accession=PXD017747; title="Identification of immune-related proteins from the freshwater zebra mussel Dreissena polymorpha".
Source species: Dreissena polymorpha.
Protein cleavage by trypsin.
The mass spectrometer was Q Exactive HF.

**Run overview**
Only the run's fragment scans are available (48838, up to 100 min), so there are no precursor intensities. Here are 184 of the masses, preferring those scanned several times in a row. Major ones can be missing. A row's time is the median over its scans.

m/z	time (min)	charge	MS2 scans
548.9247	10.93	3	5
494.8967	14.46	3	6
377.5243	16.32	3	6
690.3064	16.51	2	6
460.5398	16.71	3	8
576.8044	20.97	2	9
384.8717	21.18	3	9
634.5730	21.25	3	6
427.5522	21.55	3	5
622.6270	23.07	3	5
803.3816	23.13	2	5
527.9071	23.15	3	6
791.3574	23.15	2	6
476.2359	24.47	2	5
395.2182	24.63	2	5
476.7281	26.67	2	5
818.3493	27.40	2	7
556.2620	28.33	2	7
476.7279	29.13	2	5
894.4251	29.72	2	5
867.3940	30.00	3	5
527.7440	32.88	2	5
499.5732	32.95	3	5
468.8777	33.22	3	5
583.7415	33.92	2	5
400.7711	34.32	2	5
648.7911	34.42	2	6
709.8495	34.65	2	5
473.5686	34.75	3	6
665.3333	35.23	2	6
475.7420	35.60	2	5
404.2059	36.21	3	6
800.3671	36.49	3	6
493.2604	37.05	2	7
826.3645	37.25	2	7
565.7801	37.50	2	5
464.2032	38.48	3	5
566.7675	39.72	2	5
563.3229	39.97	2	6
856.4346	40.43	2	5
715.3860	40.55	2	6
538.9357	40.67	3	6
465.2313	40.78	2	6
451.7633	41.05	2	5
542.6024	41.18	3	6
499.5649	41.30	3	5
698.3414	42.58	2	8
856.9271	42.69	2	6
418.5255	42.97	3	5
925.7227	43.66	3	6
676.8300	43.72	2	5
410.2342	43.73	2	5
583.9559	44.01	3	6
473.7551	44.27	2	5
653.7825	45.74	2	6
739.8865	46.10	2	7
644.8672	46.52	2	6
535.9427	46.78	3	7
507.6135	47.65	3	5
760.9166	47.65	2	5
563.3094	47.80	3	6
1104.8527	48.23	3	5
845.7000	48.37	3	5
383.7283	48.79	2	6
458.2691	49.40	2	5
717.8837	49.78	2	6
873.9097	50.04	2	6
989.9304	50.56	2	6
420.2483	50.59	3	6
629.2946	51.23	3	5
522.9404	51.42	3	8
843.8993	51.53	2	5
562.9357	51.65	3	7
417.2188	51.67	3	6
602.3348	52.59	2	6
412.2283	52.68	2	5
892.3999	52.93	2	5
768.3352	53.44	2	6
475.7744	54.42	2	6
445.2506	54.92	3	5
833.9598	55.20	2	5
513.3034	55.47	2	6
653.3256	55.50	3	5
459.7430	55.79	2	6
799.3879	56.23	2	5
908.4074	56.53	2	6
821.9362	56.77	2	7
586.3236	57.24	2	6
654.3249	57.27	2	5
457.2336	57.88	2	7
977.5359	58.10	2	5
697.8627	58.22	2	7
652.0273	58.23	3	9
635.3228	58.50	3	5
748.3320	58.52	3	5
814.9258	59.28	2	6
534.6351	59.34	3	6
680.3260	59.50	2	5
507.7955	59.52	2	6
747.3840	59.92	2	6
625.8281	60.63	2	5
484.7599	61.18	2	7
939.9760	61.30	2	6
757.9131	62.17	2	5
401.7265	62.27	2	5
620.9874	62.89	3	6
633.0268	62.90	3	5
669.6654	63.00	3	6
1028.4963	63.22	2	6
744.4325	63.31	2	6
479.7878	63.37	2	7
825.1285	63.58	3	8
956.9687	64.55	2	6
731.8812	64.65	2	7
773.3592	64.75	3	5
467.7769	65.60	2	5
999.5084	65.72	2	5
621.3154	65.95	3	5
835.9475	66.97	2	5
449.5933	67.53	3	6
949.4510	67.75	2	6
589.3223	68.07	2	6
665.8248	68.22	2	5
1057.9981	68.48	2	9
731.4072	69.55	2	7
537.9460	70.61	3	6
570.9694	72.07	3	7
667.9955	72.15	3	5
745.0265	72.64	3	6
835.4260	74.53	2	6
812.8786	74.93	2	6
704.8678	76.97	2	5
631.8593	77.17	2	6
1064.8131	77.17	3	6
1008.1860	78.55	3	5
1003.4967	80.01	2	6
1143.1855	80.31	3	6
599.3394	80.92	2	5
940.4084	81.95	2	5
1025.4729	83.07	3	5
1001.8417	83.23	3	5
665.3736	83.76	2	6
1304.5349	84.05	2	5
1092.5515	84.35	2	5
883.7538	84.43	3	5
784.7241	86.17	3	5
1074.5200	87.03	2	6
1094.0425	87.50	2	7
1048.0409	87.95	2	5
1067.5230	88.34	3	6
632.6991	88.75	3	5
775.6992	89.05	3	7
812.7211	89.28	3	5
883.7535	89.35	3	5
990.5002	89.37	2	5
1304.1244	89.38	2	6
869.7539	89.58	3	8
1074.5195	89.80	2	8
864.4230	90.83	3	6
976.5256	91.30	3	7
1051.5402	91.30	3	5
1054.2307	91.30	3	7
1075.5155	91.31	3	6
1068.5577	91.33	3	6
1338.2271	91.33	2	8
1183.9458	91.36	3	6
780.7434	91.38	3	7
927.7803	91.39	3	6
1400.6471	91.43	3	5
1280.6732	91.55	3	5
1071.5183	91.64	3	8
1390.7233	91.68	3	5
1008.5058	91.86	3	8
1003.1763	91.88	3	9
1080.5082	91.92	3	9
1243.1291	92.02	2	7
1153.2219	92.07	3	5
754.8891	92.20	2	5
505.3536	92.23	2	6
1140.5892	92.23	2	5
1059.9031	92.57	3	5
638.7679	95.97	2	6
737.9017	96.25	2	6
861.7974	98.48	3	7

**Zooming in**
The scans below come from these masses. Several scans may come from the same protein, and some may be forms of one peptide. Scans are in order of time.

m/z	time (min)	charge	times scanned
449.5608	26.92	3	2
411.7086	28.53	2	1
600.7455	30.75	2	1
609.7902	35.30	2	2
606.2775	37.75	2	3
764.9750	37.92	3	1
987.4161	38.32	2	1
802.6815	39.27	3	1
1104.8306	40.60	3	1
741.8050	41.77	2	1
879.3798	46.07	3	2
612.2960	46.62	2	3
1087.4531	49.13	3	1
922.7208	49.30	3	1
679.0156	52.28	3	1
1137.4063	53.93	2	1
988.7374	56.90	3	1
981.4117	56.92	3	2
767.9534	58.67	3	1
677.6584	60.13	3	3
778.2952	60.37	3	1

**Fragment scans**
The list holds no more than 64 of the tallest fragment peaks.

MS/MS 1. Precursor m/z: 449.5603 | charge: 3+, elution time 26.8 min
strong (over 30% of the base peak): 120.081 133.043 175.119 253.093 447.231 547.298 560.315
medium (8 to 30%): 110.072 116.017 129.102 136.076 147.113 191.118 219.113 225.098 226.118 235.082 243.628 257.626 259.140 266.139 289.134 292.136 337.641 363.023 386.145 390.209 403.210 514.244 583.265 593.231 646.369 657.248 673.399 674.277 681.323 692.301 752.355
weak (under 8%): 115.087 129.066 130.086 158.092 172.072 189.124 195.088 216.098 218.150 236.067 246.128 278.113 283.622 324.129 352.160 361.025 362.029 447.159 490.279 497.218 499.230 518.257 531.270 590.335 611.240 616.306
Likeliest peptide: KC(+57.02)PQC(+57.02)LIGNTR, probability 0.99
Protein: Uncharacterized protein (DPMN_031324, A0A9D4RH80)
Annotation: 133.043: immonium C(cam) | 158.092: y1-NH3 | 175.119: y1 | 257.626: b4^2 | 259.140: y2-NH3 | 289.134: b2 | 337.641: b5^2 | 390.209: y3 | 447.231: y4 | 497.218: b4-NH3 | 499.230: internal PQC(+57.02)L | 514.244: b4 | 560.315: y5 | 657.248: b5-NH3 | 673.399: y6 | 674.277: b5

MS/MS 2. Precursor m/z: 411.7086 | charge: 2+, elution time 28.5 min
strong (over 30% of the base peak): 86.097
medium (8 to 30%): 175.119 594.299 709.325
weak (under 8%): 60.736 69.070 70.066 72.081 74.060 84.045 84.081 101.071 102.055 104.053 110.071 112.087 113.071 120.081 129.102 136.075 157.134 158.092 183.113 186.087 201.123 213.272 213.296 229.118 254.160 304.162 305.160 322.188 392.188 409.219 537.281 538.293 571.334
Likeliest peptide: IDGQSFR, probability 0.99
Protein: Uncharacterized protein (DPMN_031324, A0A9D4RH80)
Annotation: 84.045: immonium Q-NH3 | 86.097: immonium L/I | 101.071: immonium Q | 112.087: immonium R-NH3 | 120.081: immonium F | 158.092: y1-NH3 | 175.119: y1 | 186.087: internal GQ | 201.123: a2 | 229.118: b2 | 305.160: y2-NH3 | 322.188: y2 | 392.188: y3-NH3 | 409.219: y3 | 537.281: y4 | 594.299: y5 | 709.325: y6

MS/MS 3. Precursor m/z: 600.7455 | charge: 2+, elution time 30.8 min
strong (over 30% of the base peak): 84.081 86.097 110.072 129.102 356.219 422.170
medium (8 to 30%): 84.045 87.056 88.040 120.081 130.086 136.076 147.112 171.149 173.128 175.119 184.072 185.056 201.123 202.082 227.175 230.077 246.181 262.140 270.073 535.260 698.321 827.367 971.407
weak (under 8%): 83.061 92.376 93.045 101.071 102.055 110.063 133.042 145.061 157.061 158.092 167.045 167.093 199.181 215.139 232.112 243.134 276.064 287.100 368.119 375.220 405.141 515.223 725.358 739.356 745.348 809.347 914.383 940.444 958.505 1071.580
Likeliest peptide: NDGSEYIC(+57.02)DK, probability 0.99
Protein: Uncharacterized protein (DPMN_031324, A0A9D4RH80)
Annotation: 84.045: immonium E-H2O | 84.081: immonium K-NH3 | 86.097: immonium L/I | 87.056: a1 | 88.040: immonium D | 102.055: immonium E | 129.102: y1-H2O | 130.086: y1-NH3 | 133.042: immonium C(cam) | 136.076: immonium Y | 147.112: y1 | 202.082: a2 | 230.077: b2 | 262.140: y2 | 270.073: b3-NH3 | 287.100: b3 | 405.141: y3-NH3 | 422.170: y3 | 535.260: y4 | 698.321: y5 | 809.347: y6-H2O | 827.367: y6 | 914.383: y7 | 971.407: y8

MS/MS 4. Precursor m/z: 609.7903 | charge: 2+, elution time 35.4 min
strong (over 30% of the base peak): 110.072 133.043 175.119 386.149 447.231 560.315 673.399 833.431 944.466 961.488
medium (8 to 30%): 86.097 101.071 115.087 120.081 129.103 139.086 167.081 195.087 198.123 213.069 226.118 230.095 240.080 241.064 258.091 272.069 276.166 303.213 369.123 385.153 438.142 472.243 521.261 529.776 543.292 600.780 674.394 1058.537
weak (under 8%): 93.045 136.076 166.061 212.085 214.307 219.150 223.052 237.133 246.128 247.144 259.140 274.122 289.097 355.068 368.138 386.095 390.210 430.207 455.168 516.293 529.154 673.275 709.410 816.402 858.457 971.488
Against scan 1, this peptide measures about 128.09 Da lighter. Shared peaks include that scan's y1, y3, y4, y5 and y6. Moved by the same mass: that scan's b4 to 386.149 (b3 here).
Likeliest peptide: C(+57.02)PQC(+57.02)LIGNTR, probability 0.99
Protein: Uncharacterized protein (DPMN_031324, A0A9D4RH80)
Annotation: 86.097: immonium L/I | 101.071: immonium Q | 133.043: a1 | 175.119: y1 | 198.123: internal PQ-CO | 226.118: internal PQ | 230.095: a2 | 240.080: b2-H2O | 246.128: internal C(+57.02)L-CO | 258.091: b2 | 259.140: y2-NH3 | 274.122: internal C(+57.02)L | 276.166: y2 | 289.097: internal QC(+57.02) | 368.138: b3-H2O | 369.123: b3-NH3 | 386.149: b3 | 390.210: y3 | 430.207: y4-NH3 | 447.231: y4 | 472.243: y8-H2O^2 | 521.261: y9-NH3^2 | 529.154: b4-NH3 | 529.776: y9^2 | 543.292: y5-NH3 | 560.315: y5 | 600.780: p-H2O^2 | 673.399: y6 | 816.402: y7-NH3 | 833.431: y7 | 944.466: y8-NH3 | 961.488: y8 | 1058.537: y9

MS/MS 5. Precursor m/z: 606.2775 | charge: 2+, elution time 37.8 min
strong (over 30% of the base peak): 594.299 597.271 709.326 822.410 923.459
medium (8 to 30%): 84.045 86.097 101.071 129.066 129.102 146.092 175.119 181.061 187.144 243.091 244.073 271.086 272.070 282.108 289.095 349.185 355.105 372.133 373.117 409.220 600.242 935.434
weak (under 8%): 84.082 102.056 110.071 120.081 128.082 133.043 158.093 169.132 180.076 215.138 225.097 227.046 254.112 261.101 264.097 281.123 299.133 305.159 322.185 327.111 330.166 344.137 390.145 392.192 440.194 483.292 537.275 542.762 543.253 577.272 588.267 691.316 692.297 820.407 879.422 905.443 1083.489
Against scan 2, the neutral mass is about 389.14 Da heavier. Recurring here: that scan's y1, y2, y3, y4, y5 and y6.
Likeliest peptide: QC(+57.02)TIDGQSFR, probability 0.99
Protein: Uncharacterized protein (DPMN_031324, A0A9D4RH80)
Annotation: 84.045: immonium Q-NH3 | 86.097: immonium L/I | 101.071: a1 | 120.081: immonium F | 133.043: immonium C(cam) | 158.093: y1-NH3 | 175.119: y1 | 187.144: internal TI-CO | 215.138: internal TI | 261.101: a2 | 271.086: b2-H2O | 272.070: b2-NH3 | 289.095: b2 | 305.159: y2-NH3 | 322.185: y2 | 330.166: internal TID | 372.133: b3-H2O | 373.117: b3-NH3 | 390.145: b3 | 392.192: y3-NH3 | 409.220: y3 | 537.275: y4 | 577.272: y5-NH3 | 594.299: y5 | 597.271: p-H2O^2 | 600.242: b5-H2O | 691.316: y6-H2O | 692.297: y6-NH3 | 709.326: y6 | 822.410: y7 | 905.443: y8-H2O | 923.459: y8 | 1083.489: y9

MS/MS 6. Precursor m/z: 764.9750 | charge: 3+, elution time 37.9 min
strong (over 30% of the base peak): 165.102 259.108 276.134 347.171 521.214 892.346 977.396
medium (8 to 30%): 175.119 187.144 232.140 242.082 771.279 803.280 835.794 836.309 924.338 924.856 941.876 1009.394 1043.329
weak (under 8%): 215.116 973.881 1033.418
Likeliest peptide: FQAVLEGSRM(+15.99)DC(+57.02)SC(+57.02)DC(+57.02)EGR, probability 0.90
Protein: Uncharacterized protein (DPMN_031324, A0A9D4RH80)
Annotation: 175.119: y1 | 215.116: y2-NH3 | 232.140: y2 | 259.108: b2-NH3 | 276.134: b2 | 347.171: b3 | 521.214: y4 | 771.279: y13-CH4SO^2 | 803.280: y13^2 | 892.346: y15-CH4SO^2 | 924.338: y15^2 | 941.876: y16-CH4SO^2 | 973.881: y16^2 | 977.396: y17-CH4SO^2 | 1009.394: y17^2 | 1043.329: y8

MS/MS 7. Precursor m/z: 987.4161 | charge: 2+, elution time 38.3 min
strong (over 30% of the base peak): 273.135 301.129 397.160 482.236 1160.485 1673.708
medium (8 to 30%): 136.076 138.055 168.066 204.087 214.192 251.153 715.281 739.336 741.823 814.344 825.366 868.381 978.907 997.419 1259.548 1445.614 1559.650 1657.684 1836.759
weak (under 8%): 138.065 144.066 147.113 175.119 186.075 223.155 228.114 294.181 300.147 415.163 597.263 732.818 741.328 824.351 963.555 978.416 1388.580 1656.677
Likeliest peptide: HYNNGEVYEEAADGSYR, probability 0.99
Protein: Uncharacterized protein (DPMN_031324, A0A9D4RH80)
Annotation: 136.076: immonium Y | 175.119: y1 | 273.135: a2 | 301.129: b2 | 397.160: b3-H2O | 482.236: y4 | 597.263: y5 | 715.281: b6 | 739.336: y7 | 814.344: b7 | 868.381: y8 | 978.416: p-H2O^2 | 978.907: p-NH3^2 | 997.419: y9 | 1160.485: y10 | 1259.548: y11 | 1388.580: y12 | 1445.614: y13 | 1559.650: y14 | 1656.677: y15-NH3 | 1673.708: y15 | 1836.759: y16

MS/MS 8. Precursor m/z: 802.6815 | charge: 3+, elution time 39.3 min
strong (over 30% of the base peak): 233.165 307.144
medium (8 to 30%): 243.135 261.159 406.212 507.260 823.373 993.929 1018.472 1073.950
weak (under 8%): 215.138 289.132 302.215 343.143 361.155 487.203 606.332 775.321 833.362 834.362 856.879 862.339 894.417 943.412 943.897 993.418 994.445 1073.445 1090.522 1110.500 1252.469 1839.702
Likeliest peptide: FIC(+57.02)TGDGRQC(+57.02)TSEAGC(+57.02)VTVC(+57.02)K, probability 0.99
Protein: Uncharacterized protein (DPMN_031324, A0A9D4RH80)
Annotation: 233.165: a2 | 261.159: b2 | 289.132: y2-H2O | 307.144: y2 | 343.143: internal C(+57.02)VT-H2O | 361.155: internal C(+57.02)VT | 406.212: y3 | 507.260: y4 | 606.332: y5 | 823.373: y7 | 856.879: y15^2 | 894.417: y8 | 993.418: y18^2 | 1073.445: y19^2 | 1073.950: y19^2 isotope | 1110.500: y10

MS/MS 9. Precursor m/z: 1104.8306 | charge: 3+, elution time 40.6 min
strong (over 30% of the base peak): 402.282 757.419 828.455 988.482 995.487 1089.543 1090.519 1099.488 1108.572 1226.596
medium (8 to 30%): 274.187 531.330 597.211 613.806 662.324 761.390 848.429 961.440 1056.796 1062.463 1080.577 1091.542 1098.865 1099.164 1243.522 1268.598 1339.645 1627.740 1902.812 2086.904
Likeliest peptide: VYRNEVSFIC(+57.02)AC(+57.02)QC(+57.02)NGQHTC(+57.02)APEEVRK, probability 0.99
Protein: Uncharacterized protein (DPMN_031324, A0A9D4RH80)
Annotation: 402.282: y3 | 531.330: y4 | 613.806: y10^2 | 662.324: b5 | 757.419: y6 | 761.390: b6 | 828.455: y7 | 848.429: b7 | 988.482: y8 | 995.487: b8 | 1080.577: a9 | 1089.543: y9 | 1091.542: b9-NH3 | 1099.164: p-NH3^3 | 1108.572: b9 | 1226.596: y10 | 1268.598: b10 | 1339.645: b11 | 1627.740: b13 | 2086.904: b17

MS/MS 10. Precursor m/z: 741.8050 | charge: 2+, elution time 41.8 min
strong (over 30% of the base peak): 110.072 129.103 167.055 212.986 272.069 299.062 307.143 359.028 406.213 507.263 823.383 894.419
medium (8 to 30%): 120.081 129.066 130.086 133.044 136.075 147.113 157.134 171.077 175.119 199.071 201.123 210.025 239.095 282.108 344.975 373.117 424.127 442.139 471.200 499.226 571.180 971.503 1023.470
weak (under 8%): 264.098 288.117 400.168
Compared with scan 8, the neutral mass is about 923.43 Da lighter. Recurring here: scan 8's y2, y3, y4, y7 and y8.
Likeliest peptide: (-17.03)-QC(+57.02)TSEAGC(+57.02)VTVC(+57.02)K, probability 0.99
Protein: Uncharacterized protein (DPMN_031324, A0A9D4RH80)
Annotation: 129.066: internal AG | 129.103: y1-H2O | 130.086: y1-NH3 | 133.044: immonium C(cam) | 147.113: y1 | 201.123: internal VT | 272.069: b2 | 307.143: y2 | 373.117: b3 | 406.213: y3 | 442.139: b4-H2O | 507.263: y4 | 571.180: b5-H2O | 823.383: y7 | 894.419: y8 | 1023.470: y9

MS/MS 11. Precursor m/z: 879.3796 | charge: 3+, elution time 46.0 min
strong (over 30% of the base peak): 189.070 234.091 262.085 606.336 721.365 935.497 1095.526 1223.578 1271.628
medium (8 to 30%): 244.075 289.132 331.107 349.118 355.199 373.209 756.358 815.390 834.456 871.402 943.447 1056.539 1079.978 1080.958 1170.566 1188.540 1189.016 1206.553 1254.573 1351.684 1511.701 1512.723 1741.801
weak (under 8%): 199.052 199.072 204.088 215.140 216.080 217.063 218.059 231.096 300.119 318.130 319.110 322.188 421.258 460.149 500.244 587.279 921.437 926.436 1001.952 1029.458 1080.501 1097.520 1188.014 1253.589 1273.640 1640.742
Likeliest peptide: C(+57.02)TSETGC(+57.02)VTEC(+57.02)KQC(+57.02)TIDGQVFR, probability 0.99
Protein: Uncharacterized protein (DPMN_031324, A0A9D4RH80)
Annotation: 215.140: internal TI | 218.059: internal GC(+57.02) | 231.096: internal ET | 234.091: a2 | 244.075: b2-H2O | 262.085: b2 | 289.132: internal C(+57.02)K | 300.119: internal TSE-H2O | 318.130: internal TSE | 322.188: y2 | 331.107: b3-H2O | 349.118: b3 | 421.258: y3 | 460.149: b4-H2O | 606.336: y5 | 721.365: y6 | 756.358: y12^2 | 834.456: y7 | 871.402: y14^2 | 935.497: y8 | 1029.458: y17^2 | 1079.978: y18^2 | 1095.526: y9 | 1188.014: y20^2 | 1206.553: y10-NH3 | 1223.578: y10 | 1351.684: y11 | 1511.701: y12 | 1640.742: y13 | 1741.801: y14

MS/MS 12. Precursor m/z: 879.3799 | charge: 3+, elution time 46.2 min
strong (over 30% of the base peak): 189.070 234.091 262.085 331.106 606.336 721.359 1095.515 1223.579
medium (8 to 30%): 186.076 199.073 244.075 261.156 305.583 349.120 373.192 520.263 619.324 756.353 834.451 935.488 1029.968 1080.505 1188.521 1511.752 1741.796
Same precursor as scan 11 and at about the same time. Recurring here: scan 11's y5, y6, y7, y8, y9, y10, y12^2 and y14.
Likeliest peptide: C(+57.02)TSETGC(+57.02)VTEC(+57.02)KQC(+57.02)TIDGQVFR, probability 0.90
Protein: Uncharacterized protein (DPMN_031324, A0A9D4RH80)
Annotation: 234.091: a2 | 244.075: b2-H2O | 262.085: b2 | 331.106: b3-H2O | 349.120: b3 | 606.336: y5 | 721.359: y6 | 756.353: y12^2 | 834.451: y7 | 935.488: y8 | 1095.515: y9 | 1223.579: y10 | 1741.796: y14

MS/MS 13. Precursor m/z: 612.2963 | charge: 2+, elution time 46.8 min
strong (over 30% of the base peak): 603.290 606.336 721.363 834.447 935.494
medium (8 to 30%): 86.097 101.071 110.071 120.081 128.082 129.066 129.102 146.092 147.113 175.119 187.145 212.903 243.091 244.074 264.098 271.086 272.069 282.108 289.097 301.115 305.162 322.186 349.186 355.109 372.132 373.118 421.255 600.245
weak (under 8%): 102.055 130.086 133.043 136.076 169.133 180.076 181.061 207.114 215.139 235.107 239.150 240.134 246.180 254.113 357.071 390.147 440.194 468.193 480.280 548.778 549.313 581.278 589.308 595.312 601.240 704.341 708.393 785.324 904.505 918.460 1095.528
Compared with scan 11, this peptide measures about 1412.54 Da lighter. Shared peaks include that scan's y2, y3, y5, y6, y7, y8 and y9.
Likeliest peptide: QC(+57.02)TIDGQVFR, probability 0.99
Protein: Uncharacterized protein (DPMN_031324, A0A9D4RH80)
Annotation: 86.097: immonium L/I | 101.071: a1 | 120.081: immonium F | 133.043: immonium C(cam) | 175.119: y1 | 187.145: internal TI-CO | 215.139: internal TI | 271.086: b2-H2O | 272.069: b2-NH3 | 289.097: b2 | 301.115: internal DGQ | 305.162: y2-NH3 | 322.186: y2 | 372.132: b3-H2O | 373.118: b3-NH3 | 390.147: b3 | 421.255: y3 | 549.313: y4 | 589.308: y5-NH3 | 600.245: b5-H2O | 603.290: p-H2O^2 | 606.336: y5 | 704.341: y6-NH3 | 721.363: y6 | 785.324: b7-H2O | 834.447: y7 | 918.460: y8-NH3 | 935.494: y8 | 1095.528: y9

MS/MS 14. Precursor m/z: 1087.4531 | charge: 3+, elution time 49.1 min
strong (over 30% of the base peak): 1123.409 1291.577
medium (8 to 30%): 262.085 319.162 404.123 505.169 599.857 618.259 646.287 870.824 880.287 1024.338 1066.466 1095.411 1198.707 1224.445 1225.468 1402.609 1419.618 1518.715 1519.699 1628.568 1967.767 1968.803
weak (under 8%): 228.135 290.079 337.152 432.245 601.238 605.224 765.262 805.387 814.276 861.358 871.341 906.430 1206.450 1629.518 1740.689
Likeliest peptide: C(+57.02)RC(+57.02)QC(+57.02)DGSVTC(+57.02)ENIVQPQC(+57.02)TNC(+57.02)VIDGK as its M+2 isotope, probability 0.70 / C(+57.02)RC(+57.02)QC(+57.02)DGSVTC(+57.02)EN(+0.98)IVQPQC(+57.02)TNC(+57.02)VIDGK as its M+1 isotope, probability 0.20
The 1 Da shift has two readings: isotope or deamidation.
Protein: Uncharacterized protein (DPMN_031324, A0A9D4RH80)
Annotation, taking the likeliest candidate: 228.135: internal NI | 262.085: internal TC(+57.02) | 290.079: internal C(+57.02)E | 319.162: y3 | 404.123: internal QC(+57.02)D | 432.245: y4 | 505.169: internal TC(+57.02)EN | 601.238: internal PQC(+57.02)TN | 605.224: b4 | 646.287: y11^2 | 765.262: b5 | 805.387: y7 | 814.276: b13^2 | 870.824: b14^2 | 880.287: b6 | 906.430: y8 | 1024.338: b8 | 1066.466: y9 | 1095.411: a9 | 1123.409: b9 | 1206.450: b10-H2O | 1224.445: b10 | 1291.577: y11 | 1402.609: y12-NH3 | 1419.618: y12 | 1518.715: y13 | 1740.689: b14 | 1967.767: b16

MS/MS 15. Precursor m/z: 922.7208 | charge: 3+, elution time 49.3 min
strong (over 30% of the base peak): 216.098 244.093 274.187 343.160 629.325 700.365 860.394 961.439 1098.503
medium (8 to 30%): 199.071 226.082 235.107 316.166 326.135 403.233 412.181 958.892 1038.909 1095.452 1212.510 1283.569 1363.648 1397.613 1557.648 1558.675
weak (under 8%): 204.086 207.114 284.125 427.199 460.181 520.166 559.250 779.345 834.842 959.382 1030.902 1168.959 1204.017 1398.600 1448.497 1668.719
Likeliest peptide: NEVSFIC(+57.02)AC(+57.02)QC(+57.02)NGQHTC(+57.02)APEEVR, probability 0.99
Protein: Uncharacterized protein (DPMN_031324, A0A9D4RH80)
Annotation: 207.114: internal SF-CO | 216.098: a2 | 226.082: b2-H2O | 235.107: internal SF | 244.093: b2 | 274.187: y2 | 326.135: b3-NH3 | 343.160: b3 | 403.233: y3 | 412.181: b4-H2O | 520.166: internal C(+57.02)AC(+57.02)Q | 559.250: b5-H2O | 629.325: y5 | 700.365: y6 | 779.345: y13^2 | 834.842: y14-NH3^2 | 860.394: y7 | 958.892: y16^2 | 961.439: y8 | 1038.909: y17^2 | 1095.452: y18^2 | 1098.503: y9 | 1212.510: y20^2 | 1283.569: y11 | 1397.613: y12 | 1557.648: y13

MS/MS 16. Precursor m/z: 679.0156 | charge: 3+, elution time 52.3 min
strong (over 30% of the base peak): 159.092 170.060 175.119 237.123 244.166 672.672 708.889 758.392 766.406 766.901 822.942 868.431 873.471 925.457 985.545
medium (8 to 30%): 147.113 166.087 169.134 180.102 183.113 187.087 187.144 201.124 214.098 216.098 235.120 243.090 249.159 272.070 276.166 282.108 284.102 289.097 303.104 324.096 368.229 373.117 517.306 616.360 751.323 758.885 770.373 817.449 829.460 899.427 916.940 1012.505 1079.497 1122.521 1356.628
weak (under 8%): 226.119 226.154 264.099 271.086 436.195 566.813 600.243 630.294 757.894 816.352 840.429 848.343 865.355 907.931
Likeliest peptide: QC(+57.02)TIDGQVFRGGATASPLR as its M+1 isotope, probability 0.99
Protein: Uncharacterized protein (DPMN_031324, A0A9D4RH80)
Annotation: 175.119: y1 | 271.086: b2-H2O | 272.070: b2-NH3 | 289.097: b2 | 368.229: y3-NH3 | 373.117: b3-NH3 | 566.813: y11^2 | 600.243: b5-H2O | 616.360: y12^2 | 672.672: p-H2O^3 | 708.889: y14^2 | 757.894: y15-NH3^2 | 758.392: y15-NH3^2 isotope | 766.406: y15^2 | 822.942: y16^2 | 829.460: y9 | 873.471: y17^2 | 985.545: y10

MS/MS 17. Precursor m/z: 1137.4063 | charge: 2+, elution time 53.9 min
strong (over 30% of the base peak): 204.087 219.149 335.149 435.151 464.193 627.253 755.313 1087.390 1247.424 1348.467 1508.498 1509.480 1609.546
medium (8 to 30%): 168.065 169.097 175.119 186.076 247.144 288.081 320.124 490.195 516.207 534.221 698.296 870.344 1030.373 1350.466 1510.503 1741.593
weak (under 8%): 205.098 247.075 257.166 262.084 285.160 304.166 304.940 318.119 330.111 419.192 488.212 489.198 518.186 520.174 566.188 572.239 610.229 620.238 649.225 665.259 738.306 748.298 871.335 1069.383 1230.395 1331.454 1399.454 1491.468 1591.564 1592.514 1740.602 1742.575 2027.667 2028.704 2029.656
Likeliest peptide: VFGDDMTC(+57.02)TC(+57.02)GC(+57.02)DGAYEC(+57.02)R, probability 0.99
Protein: Uncharacterized protein (DPMN_031324, A0A9D4RH80)
Annotation: 175.119: y1 | 205.098: internal FG | 219.149: a2 | 247.075: internal DM | 247.144: b2 | 262.084: internal TC(+57.02) | 288.081: internal GDD | 304.166: b3 | 318.119: y2-NH3 | 320.124: internal FGD | 335.149: y2 | 419.192: b4 | 435.151: internal FGDD | 464.193: y3 | 516.207: b5-H2O | 534.221: b5 | 610.229: y4-NH3 | 627.253: y4 | 665.259: b6 | 698.296: y5 | 748.298: b7-H2O | 755.313: y6 | 870.344: y7 | 1030.373: y8 | 1069.383: y9-H2O | 1087.390: y9 | 1230.395: y10-NH3 | 1247.424: y10 | 1331.454: y11-NH3 | 1348.467: y11 | 1491.468: y12-NH3 | 1508.498: y12 | 1592.514: y13-NH3 | 1609.546: y13 | 1740.602: y14 | 2027.667: y17

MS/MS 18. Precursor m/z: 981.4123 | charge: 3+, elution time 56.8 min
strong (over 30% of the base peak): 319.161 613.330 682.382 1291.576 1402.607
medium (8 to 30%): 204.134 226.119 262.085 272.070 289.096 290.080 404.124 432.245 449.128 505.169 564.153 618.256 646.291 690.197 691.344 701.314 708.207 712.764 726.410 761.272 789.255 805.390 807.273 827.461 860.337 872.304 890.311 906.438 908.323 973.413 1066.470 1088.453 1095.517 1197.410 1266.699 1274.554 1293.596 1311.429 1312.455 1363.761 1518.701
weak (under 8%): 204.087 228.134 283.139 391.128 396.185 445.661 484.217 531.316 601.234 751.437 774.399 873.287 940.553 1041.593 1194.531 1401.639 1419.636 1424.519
Likeliest peptide: C(+57.02)QC(+57.02)DGSVTC(+57.02)ENIVQPQC(+57.02)TNC(+57.02)VIDGK, probability 0.99
Protein: Uncharacterized protein (DPMN_031324, A0A9D4RH80)
Annotation: 204.134: y2 | 226.119: internal QP | 228.134: internal NI | 262.085: internal TC(+57.02) | 272.070: b2-NH3 | 289.096: b2 | 290.080: internal C(+57.02)E | 319.161: y3 | 391.128: internal TC(+57.02)E | 404.124: internal QC(+57.02)D | 432.245: y4 | 449.128: b3 | 505.169: internal TC(+57.02)EN | 531.316: y5 | 564.153: b4 | 646.291: y11^2 | 690.197: b6-H2O | 691.344: y6 | 701.314: y12-H2O^2 | 708.207: b6 | 761.272: internal PQC(+57.02)TNC(+57.02) | 805.390: y7 | 807.273: b7 | 890.311: b8-H2O | 906.438: y8 | 908.323: b8 | 1066.470: y9 | 1194.531: y10 | 1274.554: y11-NH3 | 1291.576: y11 | 1311.429: b11 | 1402.607: y12-NH3 | 1419.636: y12 | 1424.519: b12 | 1518.701: y13
Probably co-isolated: GVDKLC(+57.02)YGTTPGQNSPPQTLTLPPNSAK, charge 3, m/z 981.16; its peaks: 613.330: y6 | 726.410: y7 | 827.461: y8 | 940.553: y9 | 1041.593: y10 | 1095.517: b10 | 1266.699: y12 | 1363.761: y13

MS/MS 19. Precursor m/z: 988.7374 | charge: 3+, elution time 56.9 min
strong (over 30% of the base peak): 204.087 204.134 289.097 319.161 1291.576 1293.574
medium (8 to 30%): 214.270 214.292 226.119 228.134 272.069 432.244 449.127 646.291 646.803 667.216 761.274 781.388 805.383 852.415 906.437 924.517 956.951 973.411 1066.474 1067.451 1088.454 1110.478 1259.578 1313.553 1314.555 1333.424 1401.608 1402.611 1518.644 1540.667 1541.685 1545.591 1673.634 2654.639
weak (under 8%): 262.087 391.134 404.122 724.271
Against scan 18, the neutral mass is about 21.98 Da heavier. Recurring here: scan 18's y2, y3, y4, y7, y8, y9, y11 and y11^2. Moved by the same mass: that scan's b11 to 1333.424.
Likeliest peptide: C(+57.02)QC(+57.02)DGSVTC(+57.02)ENIVQPQC(+57.02)TNC(+57.02)VIDGK + a sodium ion in place of a proton (+21.982 Da) (site open), probability 0.90
Protein: Uncharacterized protein (DPMN_031324, A0A9D4RH80)
Annotation: 204.134: y2 | 226.119: internal QP | 228.134: internal NI | 262.087: internal TC(+57.02) | 272.069: b2-NH3 | 289.097: b2 | 319.161: y3 | 404.122: internal C(+57.02)EN | 432.244: y4 | 449.127: b3 | 646.291: y11^2 | 761.274: internal PQC(+57.02)TNC(+57.02) | 805.383: y7 | 906.437: y8 | 1066.474: y9 | 1291.576: y11 | 1333.424: b11 | 1545.591: b13 | 1673.634: b14

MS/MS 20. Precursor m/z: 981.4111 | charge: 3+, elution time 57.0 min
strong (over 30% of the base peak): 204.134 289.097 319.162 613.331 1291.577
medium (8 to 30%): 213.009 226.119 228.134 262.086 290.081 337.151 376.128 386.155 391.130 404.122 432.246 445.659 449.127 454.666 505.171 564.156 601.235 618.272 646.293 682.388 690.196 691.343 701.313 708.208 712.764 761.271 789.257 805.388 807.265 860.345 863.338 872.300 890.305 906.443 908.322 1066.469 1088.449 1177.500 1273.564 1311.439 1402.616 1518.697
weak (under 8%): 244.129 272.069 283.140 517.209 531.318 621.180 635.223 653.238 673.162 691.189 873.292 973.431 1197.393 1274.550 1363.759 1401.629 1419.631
Same precursor as scan 18 and at about the same time. Recurring here: that scan's y6, y7, y8, y9, y11, y11^2, y12 and y13.
Likeliest peptide: C(+57.02)QC(+57.02)DGSVTC(+57.02)ENIVQPQC(+57.02)TNC(+57.02)VIDGK, probability 0.99
Protein: Uncharacterized protein (DPMN_031324, A0A9D4RH80)
Annotation: 204.134: y2 | 226.119: internal QP | 228.134: internal NI | 244.129: internal GSV | 262.086: internal TC(+57.02) | 272.069: b2-NH3 | 289.097: b2 | 290.081: internal C(+57.02)E | 319.162: y3 | 376.128: internal C(+57.02)TN | 391.130: internal TC(+57.02)E | 404.122: internal QC(+57.02)D | 432.246: y4 | 449.127: b3 | 505.171: internal TC(+57.02)EN | 517.209: internal C(+57.02)ENI | 531.318: y5 | 564.156: b4 | 621.180: b5 | 646.293: y11^2 | 690.196: b6-H2O | 691.189: b6-NH3 | 691.343: y6 | 701.313: y12-H2O^2 | 708.208: b6 | 761.271: internal PQC(+57.02)TNC(+57.02) | 789.257: b7-H2O | 805.388: y7 | 807.265: b7 | 890.305: b8-H2O | 906.443: y8 | 908.322: b8 | 1066.469: y9 | 1177.500: y10-NH3 | 1197.393: b10 | 1273.564: y11-H2O | 1274.550: y11-NH3 | 1291.577: y11 | 1311.439: b11 | 1401.629: y12-H2O | 1402.616: y12-NH3 | 1419.631: y12 | 1518.697: y13

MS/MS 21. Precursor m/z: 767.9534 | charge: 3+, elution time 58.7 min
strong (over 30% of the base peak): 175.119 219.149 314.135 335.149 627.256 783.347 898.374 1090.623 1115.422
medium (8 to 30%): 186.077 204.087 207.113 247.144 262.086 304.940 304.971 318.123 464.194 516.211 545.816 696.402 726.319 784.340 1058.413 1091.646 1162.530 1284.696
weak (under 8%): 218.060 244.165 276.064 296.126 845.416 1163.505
Likeliest peptide: VFGDNMTC(+57.02)TC(+57.02)GC(+57.02)DGVYEC(+57.02)R as its M+1 isotope, probability 0.80 / VFGDN(+0.98)MTC(+57.02)TC(+57.02)GC(+57.02)DGVYEC(+57.02)R, probability 0.20
The 1 Da shift has two readings: isotope or deamidation.
Protein: Uncharacterized protein (DPMN_031324, A0A9D4RH80)
Annotation, taking the likeliest candidate: 175.119: y1 | 218.060: internal C(+57.02)G | 219.149: a2 | 247.144: b2 | 262.086: internal TC(+57.02) | 276.064: internal C(+57.02)D | 314.135: y4^2 | 318.123: y2-NH3 | 335.149: y2 | 464.194: y3 | 516.211: b5-NH3 | 627.256: y4 | 726.319: y5 | 783.347: y6 | 898.374: y7 | 1058.413: y8 | 1115.422: y9

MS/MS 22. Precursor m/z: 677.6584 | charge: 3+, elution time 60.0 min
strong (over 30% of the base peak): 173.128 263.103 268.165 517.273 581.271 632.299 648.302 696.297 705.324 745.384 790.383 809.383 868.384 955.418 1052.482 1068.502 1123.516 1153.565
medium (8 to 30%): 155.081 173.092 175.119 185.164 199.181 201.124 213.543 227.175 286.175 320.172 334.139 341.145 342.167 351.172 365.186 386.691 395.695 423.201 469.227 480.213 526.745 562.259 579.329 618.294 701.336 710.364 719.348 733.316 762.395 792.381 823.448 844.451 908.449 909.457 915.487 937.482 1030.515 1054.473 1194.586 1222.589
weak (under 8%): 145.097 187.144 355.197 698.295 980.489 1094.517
Likeliest peptide: RYPGGSTAFDAVIDGTTM(+15.99)R, probability 0.99
Protein: Uncharacterized protein (DPMN_031324, A0A9D4RH80)
Annotation: 175.119: y1 | 320.172: b2 | 334.139: internal AFD | 351.172: b7-H2O^2 | 386.691: b8-H2O^2 | 395.695: b8^2 | 423.201: y3 | 469.227: b9^2 | 517.273: y5-CH4SO | 526.745: b10^2 | 562.259: b11^2 | 581.271: y5 | 618.294: b6 | 632.299: y6-CH4SO | 648.302: y12-NH3^2 | 696.297: y6 | 701.336: b7-H2O | 719.348: b7 | 745.384: y7-CH4SO | 762.395: a8 | 790.383: b8 | 809.383: y7 | 844.451: y8-CH4SO | 908.449: y8 | 909.457: y8 isotope | 915.487: y9-CH4SO | 1030.515: y10-CH4SO | 1052.482: b10 | 1094.517: y10 | 1123.516: b11 | 1194.586: a12 | 1222.589: b12
Probably co-isolated: ATLLSYGPADSMK, charge 2, m/z 677.34; its peaks: 173.092: b2 | 286.175: b3 | 365.186: y3 | 480.213: y4 | 705.324: y7 | 868.384: y8 | 955.418: y9 | 1068.502: y10

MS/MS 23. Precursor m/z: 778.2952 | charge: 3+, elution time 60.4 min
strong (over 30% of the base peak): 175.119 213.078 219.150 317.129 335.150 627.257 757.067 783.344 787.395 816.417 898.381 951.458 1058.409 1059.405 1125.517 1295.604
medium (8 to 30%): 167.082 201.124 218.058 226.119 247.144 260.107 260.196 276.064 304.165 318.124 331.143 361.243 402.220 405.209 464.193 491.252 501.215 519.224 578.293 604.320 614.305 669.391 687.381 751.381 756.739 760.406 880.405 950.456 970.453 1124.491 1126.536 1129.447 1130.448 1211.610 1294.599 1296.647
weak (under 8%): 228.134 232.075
Likeliest peptide: VFGEDMTC(+57.02)TC(+57.02)AC(+57.02)DGVYEC(+57.02)R as its M+3 isotope, probability 0.99
Protein: Uncharacterized protein (DPMN_031324, A0A9D4RH80)
Annotation: 175.119: y1 | 219.150: a2 | 247.144: b2 | 304.165: b3 | 318.124: y2-NH3 | 335.150: y2 | 464.193: y3 | 627.257: y4 | 783.344: y6 | 898.381: y7 | 1058.409: y8 | 1059.405: y8 isotope | 1129.447: y9 | 1130.448: y9 isotope

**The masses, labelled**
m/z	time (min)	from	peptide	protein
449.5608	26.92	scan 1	KC(+57.02)PQC(+57.02)LIGNTR	Uncharacterized protein (A0A9D4RH80)
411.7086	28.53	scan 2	IDGQSFR	Uncharacterized protein (A0A9D4RH80)
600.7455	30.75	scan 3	NDGSEYIC(+57.02)DK	Uncharacterized protein (A0A9D4RH80)
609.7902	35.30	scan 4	C(+57.02)PQC(+57.02)LIGNTR	Uncharacterized protein (A0A9D4RH80)
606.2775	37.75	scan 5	QC(+57.02)TIDGQSFR	Uncharacterized protein (A0A9D4RH80)
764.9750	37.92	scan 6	FQAVLEGSRM(+15.99)DC(+57.02)SC(+57.02)DC(+57.02)EGR	Uncharacterized protein (A0A9D4RH80)
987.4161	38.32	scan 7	HYNNGEVYEEAADGSYR	Uncharacterized protein (A0A9D4RH80)
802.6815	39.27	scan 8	FIC(+57.02)TGDGRQC(+57.02)TSEAGC(+57.02)VTVC(+57.02)K	Uncharacterized protein (A0A9D4RH80)
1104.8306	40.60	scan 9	VYRNEVSFIC(+57.02)AC(+57.02)QC(+57.02)NGQHTC(+57.02)APEEVRK	Uncharacterized protein (A0A9D4RH80)
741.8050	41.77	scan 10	(-17.03)-QC(+57.02)TSEAGC(+57.02)VTVC(+57.02)K	Uncharacterized protein (A0A9D4RH80)
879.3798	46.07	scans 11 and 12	C(+57.02)TSETGC(+57.02)VTEC(+57.02)KQC(+57.02)TIDGQVFR	Uncharacterized protein (A0A9D4RH80)
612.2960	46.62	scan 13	QC(+57.02)TIDGQVFR	Uncharacterized protein (A0A9D4RH80)
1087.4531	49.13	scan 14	C(+57.02)RC(+57.02)QC(+57.02)DGSVTC(+57.02)ENIVQPQC(+57.02)TNC(+57.02)VIDGK as its M+2 isotope (uncertain)	Uncharacterized protein (A0A9D4RH80)
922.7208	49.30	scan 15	NEVSFIC(+57.02)AC(+57.02)QC(+57.02)NGQHTC(+57.02)APEEVR	Uncharacterized protein (A0A9D4RH80)
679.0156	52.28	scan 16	QC(+57.02)TIDGQVFRGGATASPLR as its M+1 isotope	Uncharacterized protein (A0A9D4RH80)
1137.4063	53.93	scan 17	VFGDDMTC(+57.02)TC(+57.02)GC(+57.02)DGAYEC(+57.02)R	Uncharacterized protein (A0A9D4RH80)
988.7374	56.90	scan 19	C(+57.02)QC(+57.02)DGSVTC(+57.02)ENIVQPQC(+57.02)TNC(+57.02)VIDGK + a sodium ion in place of a proton (+21.982 Da) (site open)	Uncharacterized protein (A0A9D4RH80)
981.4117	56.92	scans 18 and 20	C(+57.02)QC(+57.02)DGSVTC(+57.02)ENIVQPQC(+57.02)TNC(+57.02)VIDGK	Uncharacterized protein (A0A9D4RH80)
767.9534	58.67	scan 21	VFGDNMTC(+57.02)TC(+57.02)GC(+57.02)DGVYEC(+57.02)R as its M+1 isotope (uncertain)	Uncharacterized protein (A0A9D4RH80)
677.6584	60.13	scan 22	RYPGGSTAFDAVIDGTTM(+15.99)R	Uncharacterized protein (A0A9D4RH80)
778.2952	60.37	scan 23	VFGEDMTC(+57.02)TC(+57.02)AC(+57.02)DGVYEC(+57.02)R as its M+3 isotope	Uncharacterized protein (A0A9D4RH80)

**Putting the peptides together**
- Scans 1, 2, 3, 4, 5, 6, 7, 8, 9, 10, 11, 12, 13, 14, 15, 16, 17, 18, 19, 20, 21, 22 and 23: 20 peptides of Uncharacterized protein (DPMN_031324, A0A9D4RH80). These scans cover residues 1135-1144, 1220-1236, 1239-1265, 1275-1311, 1318-1395, 1467-1476, 1486-1504, 1673-1694, 1704-1722 and 1747-1765 of its 3067 residues.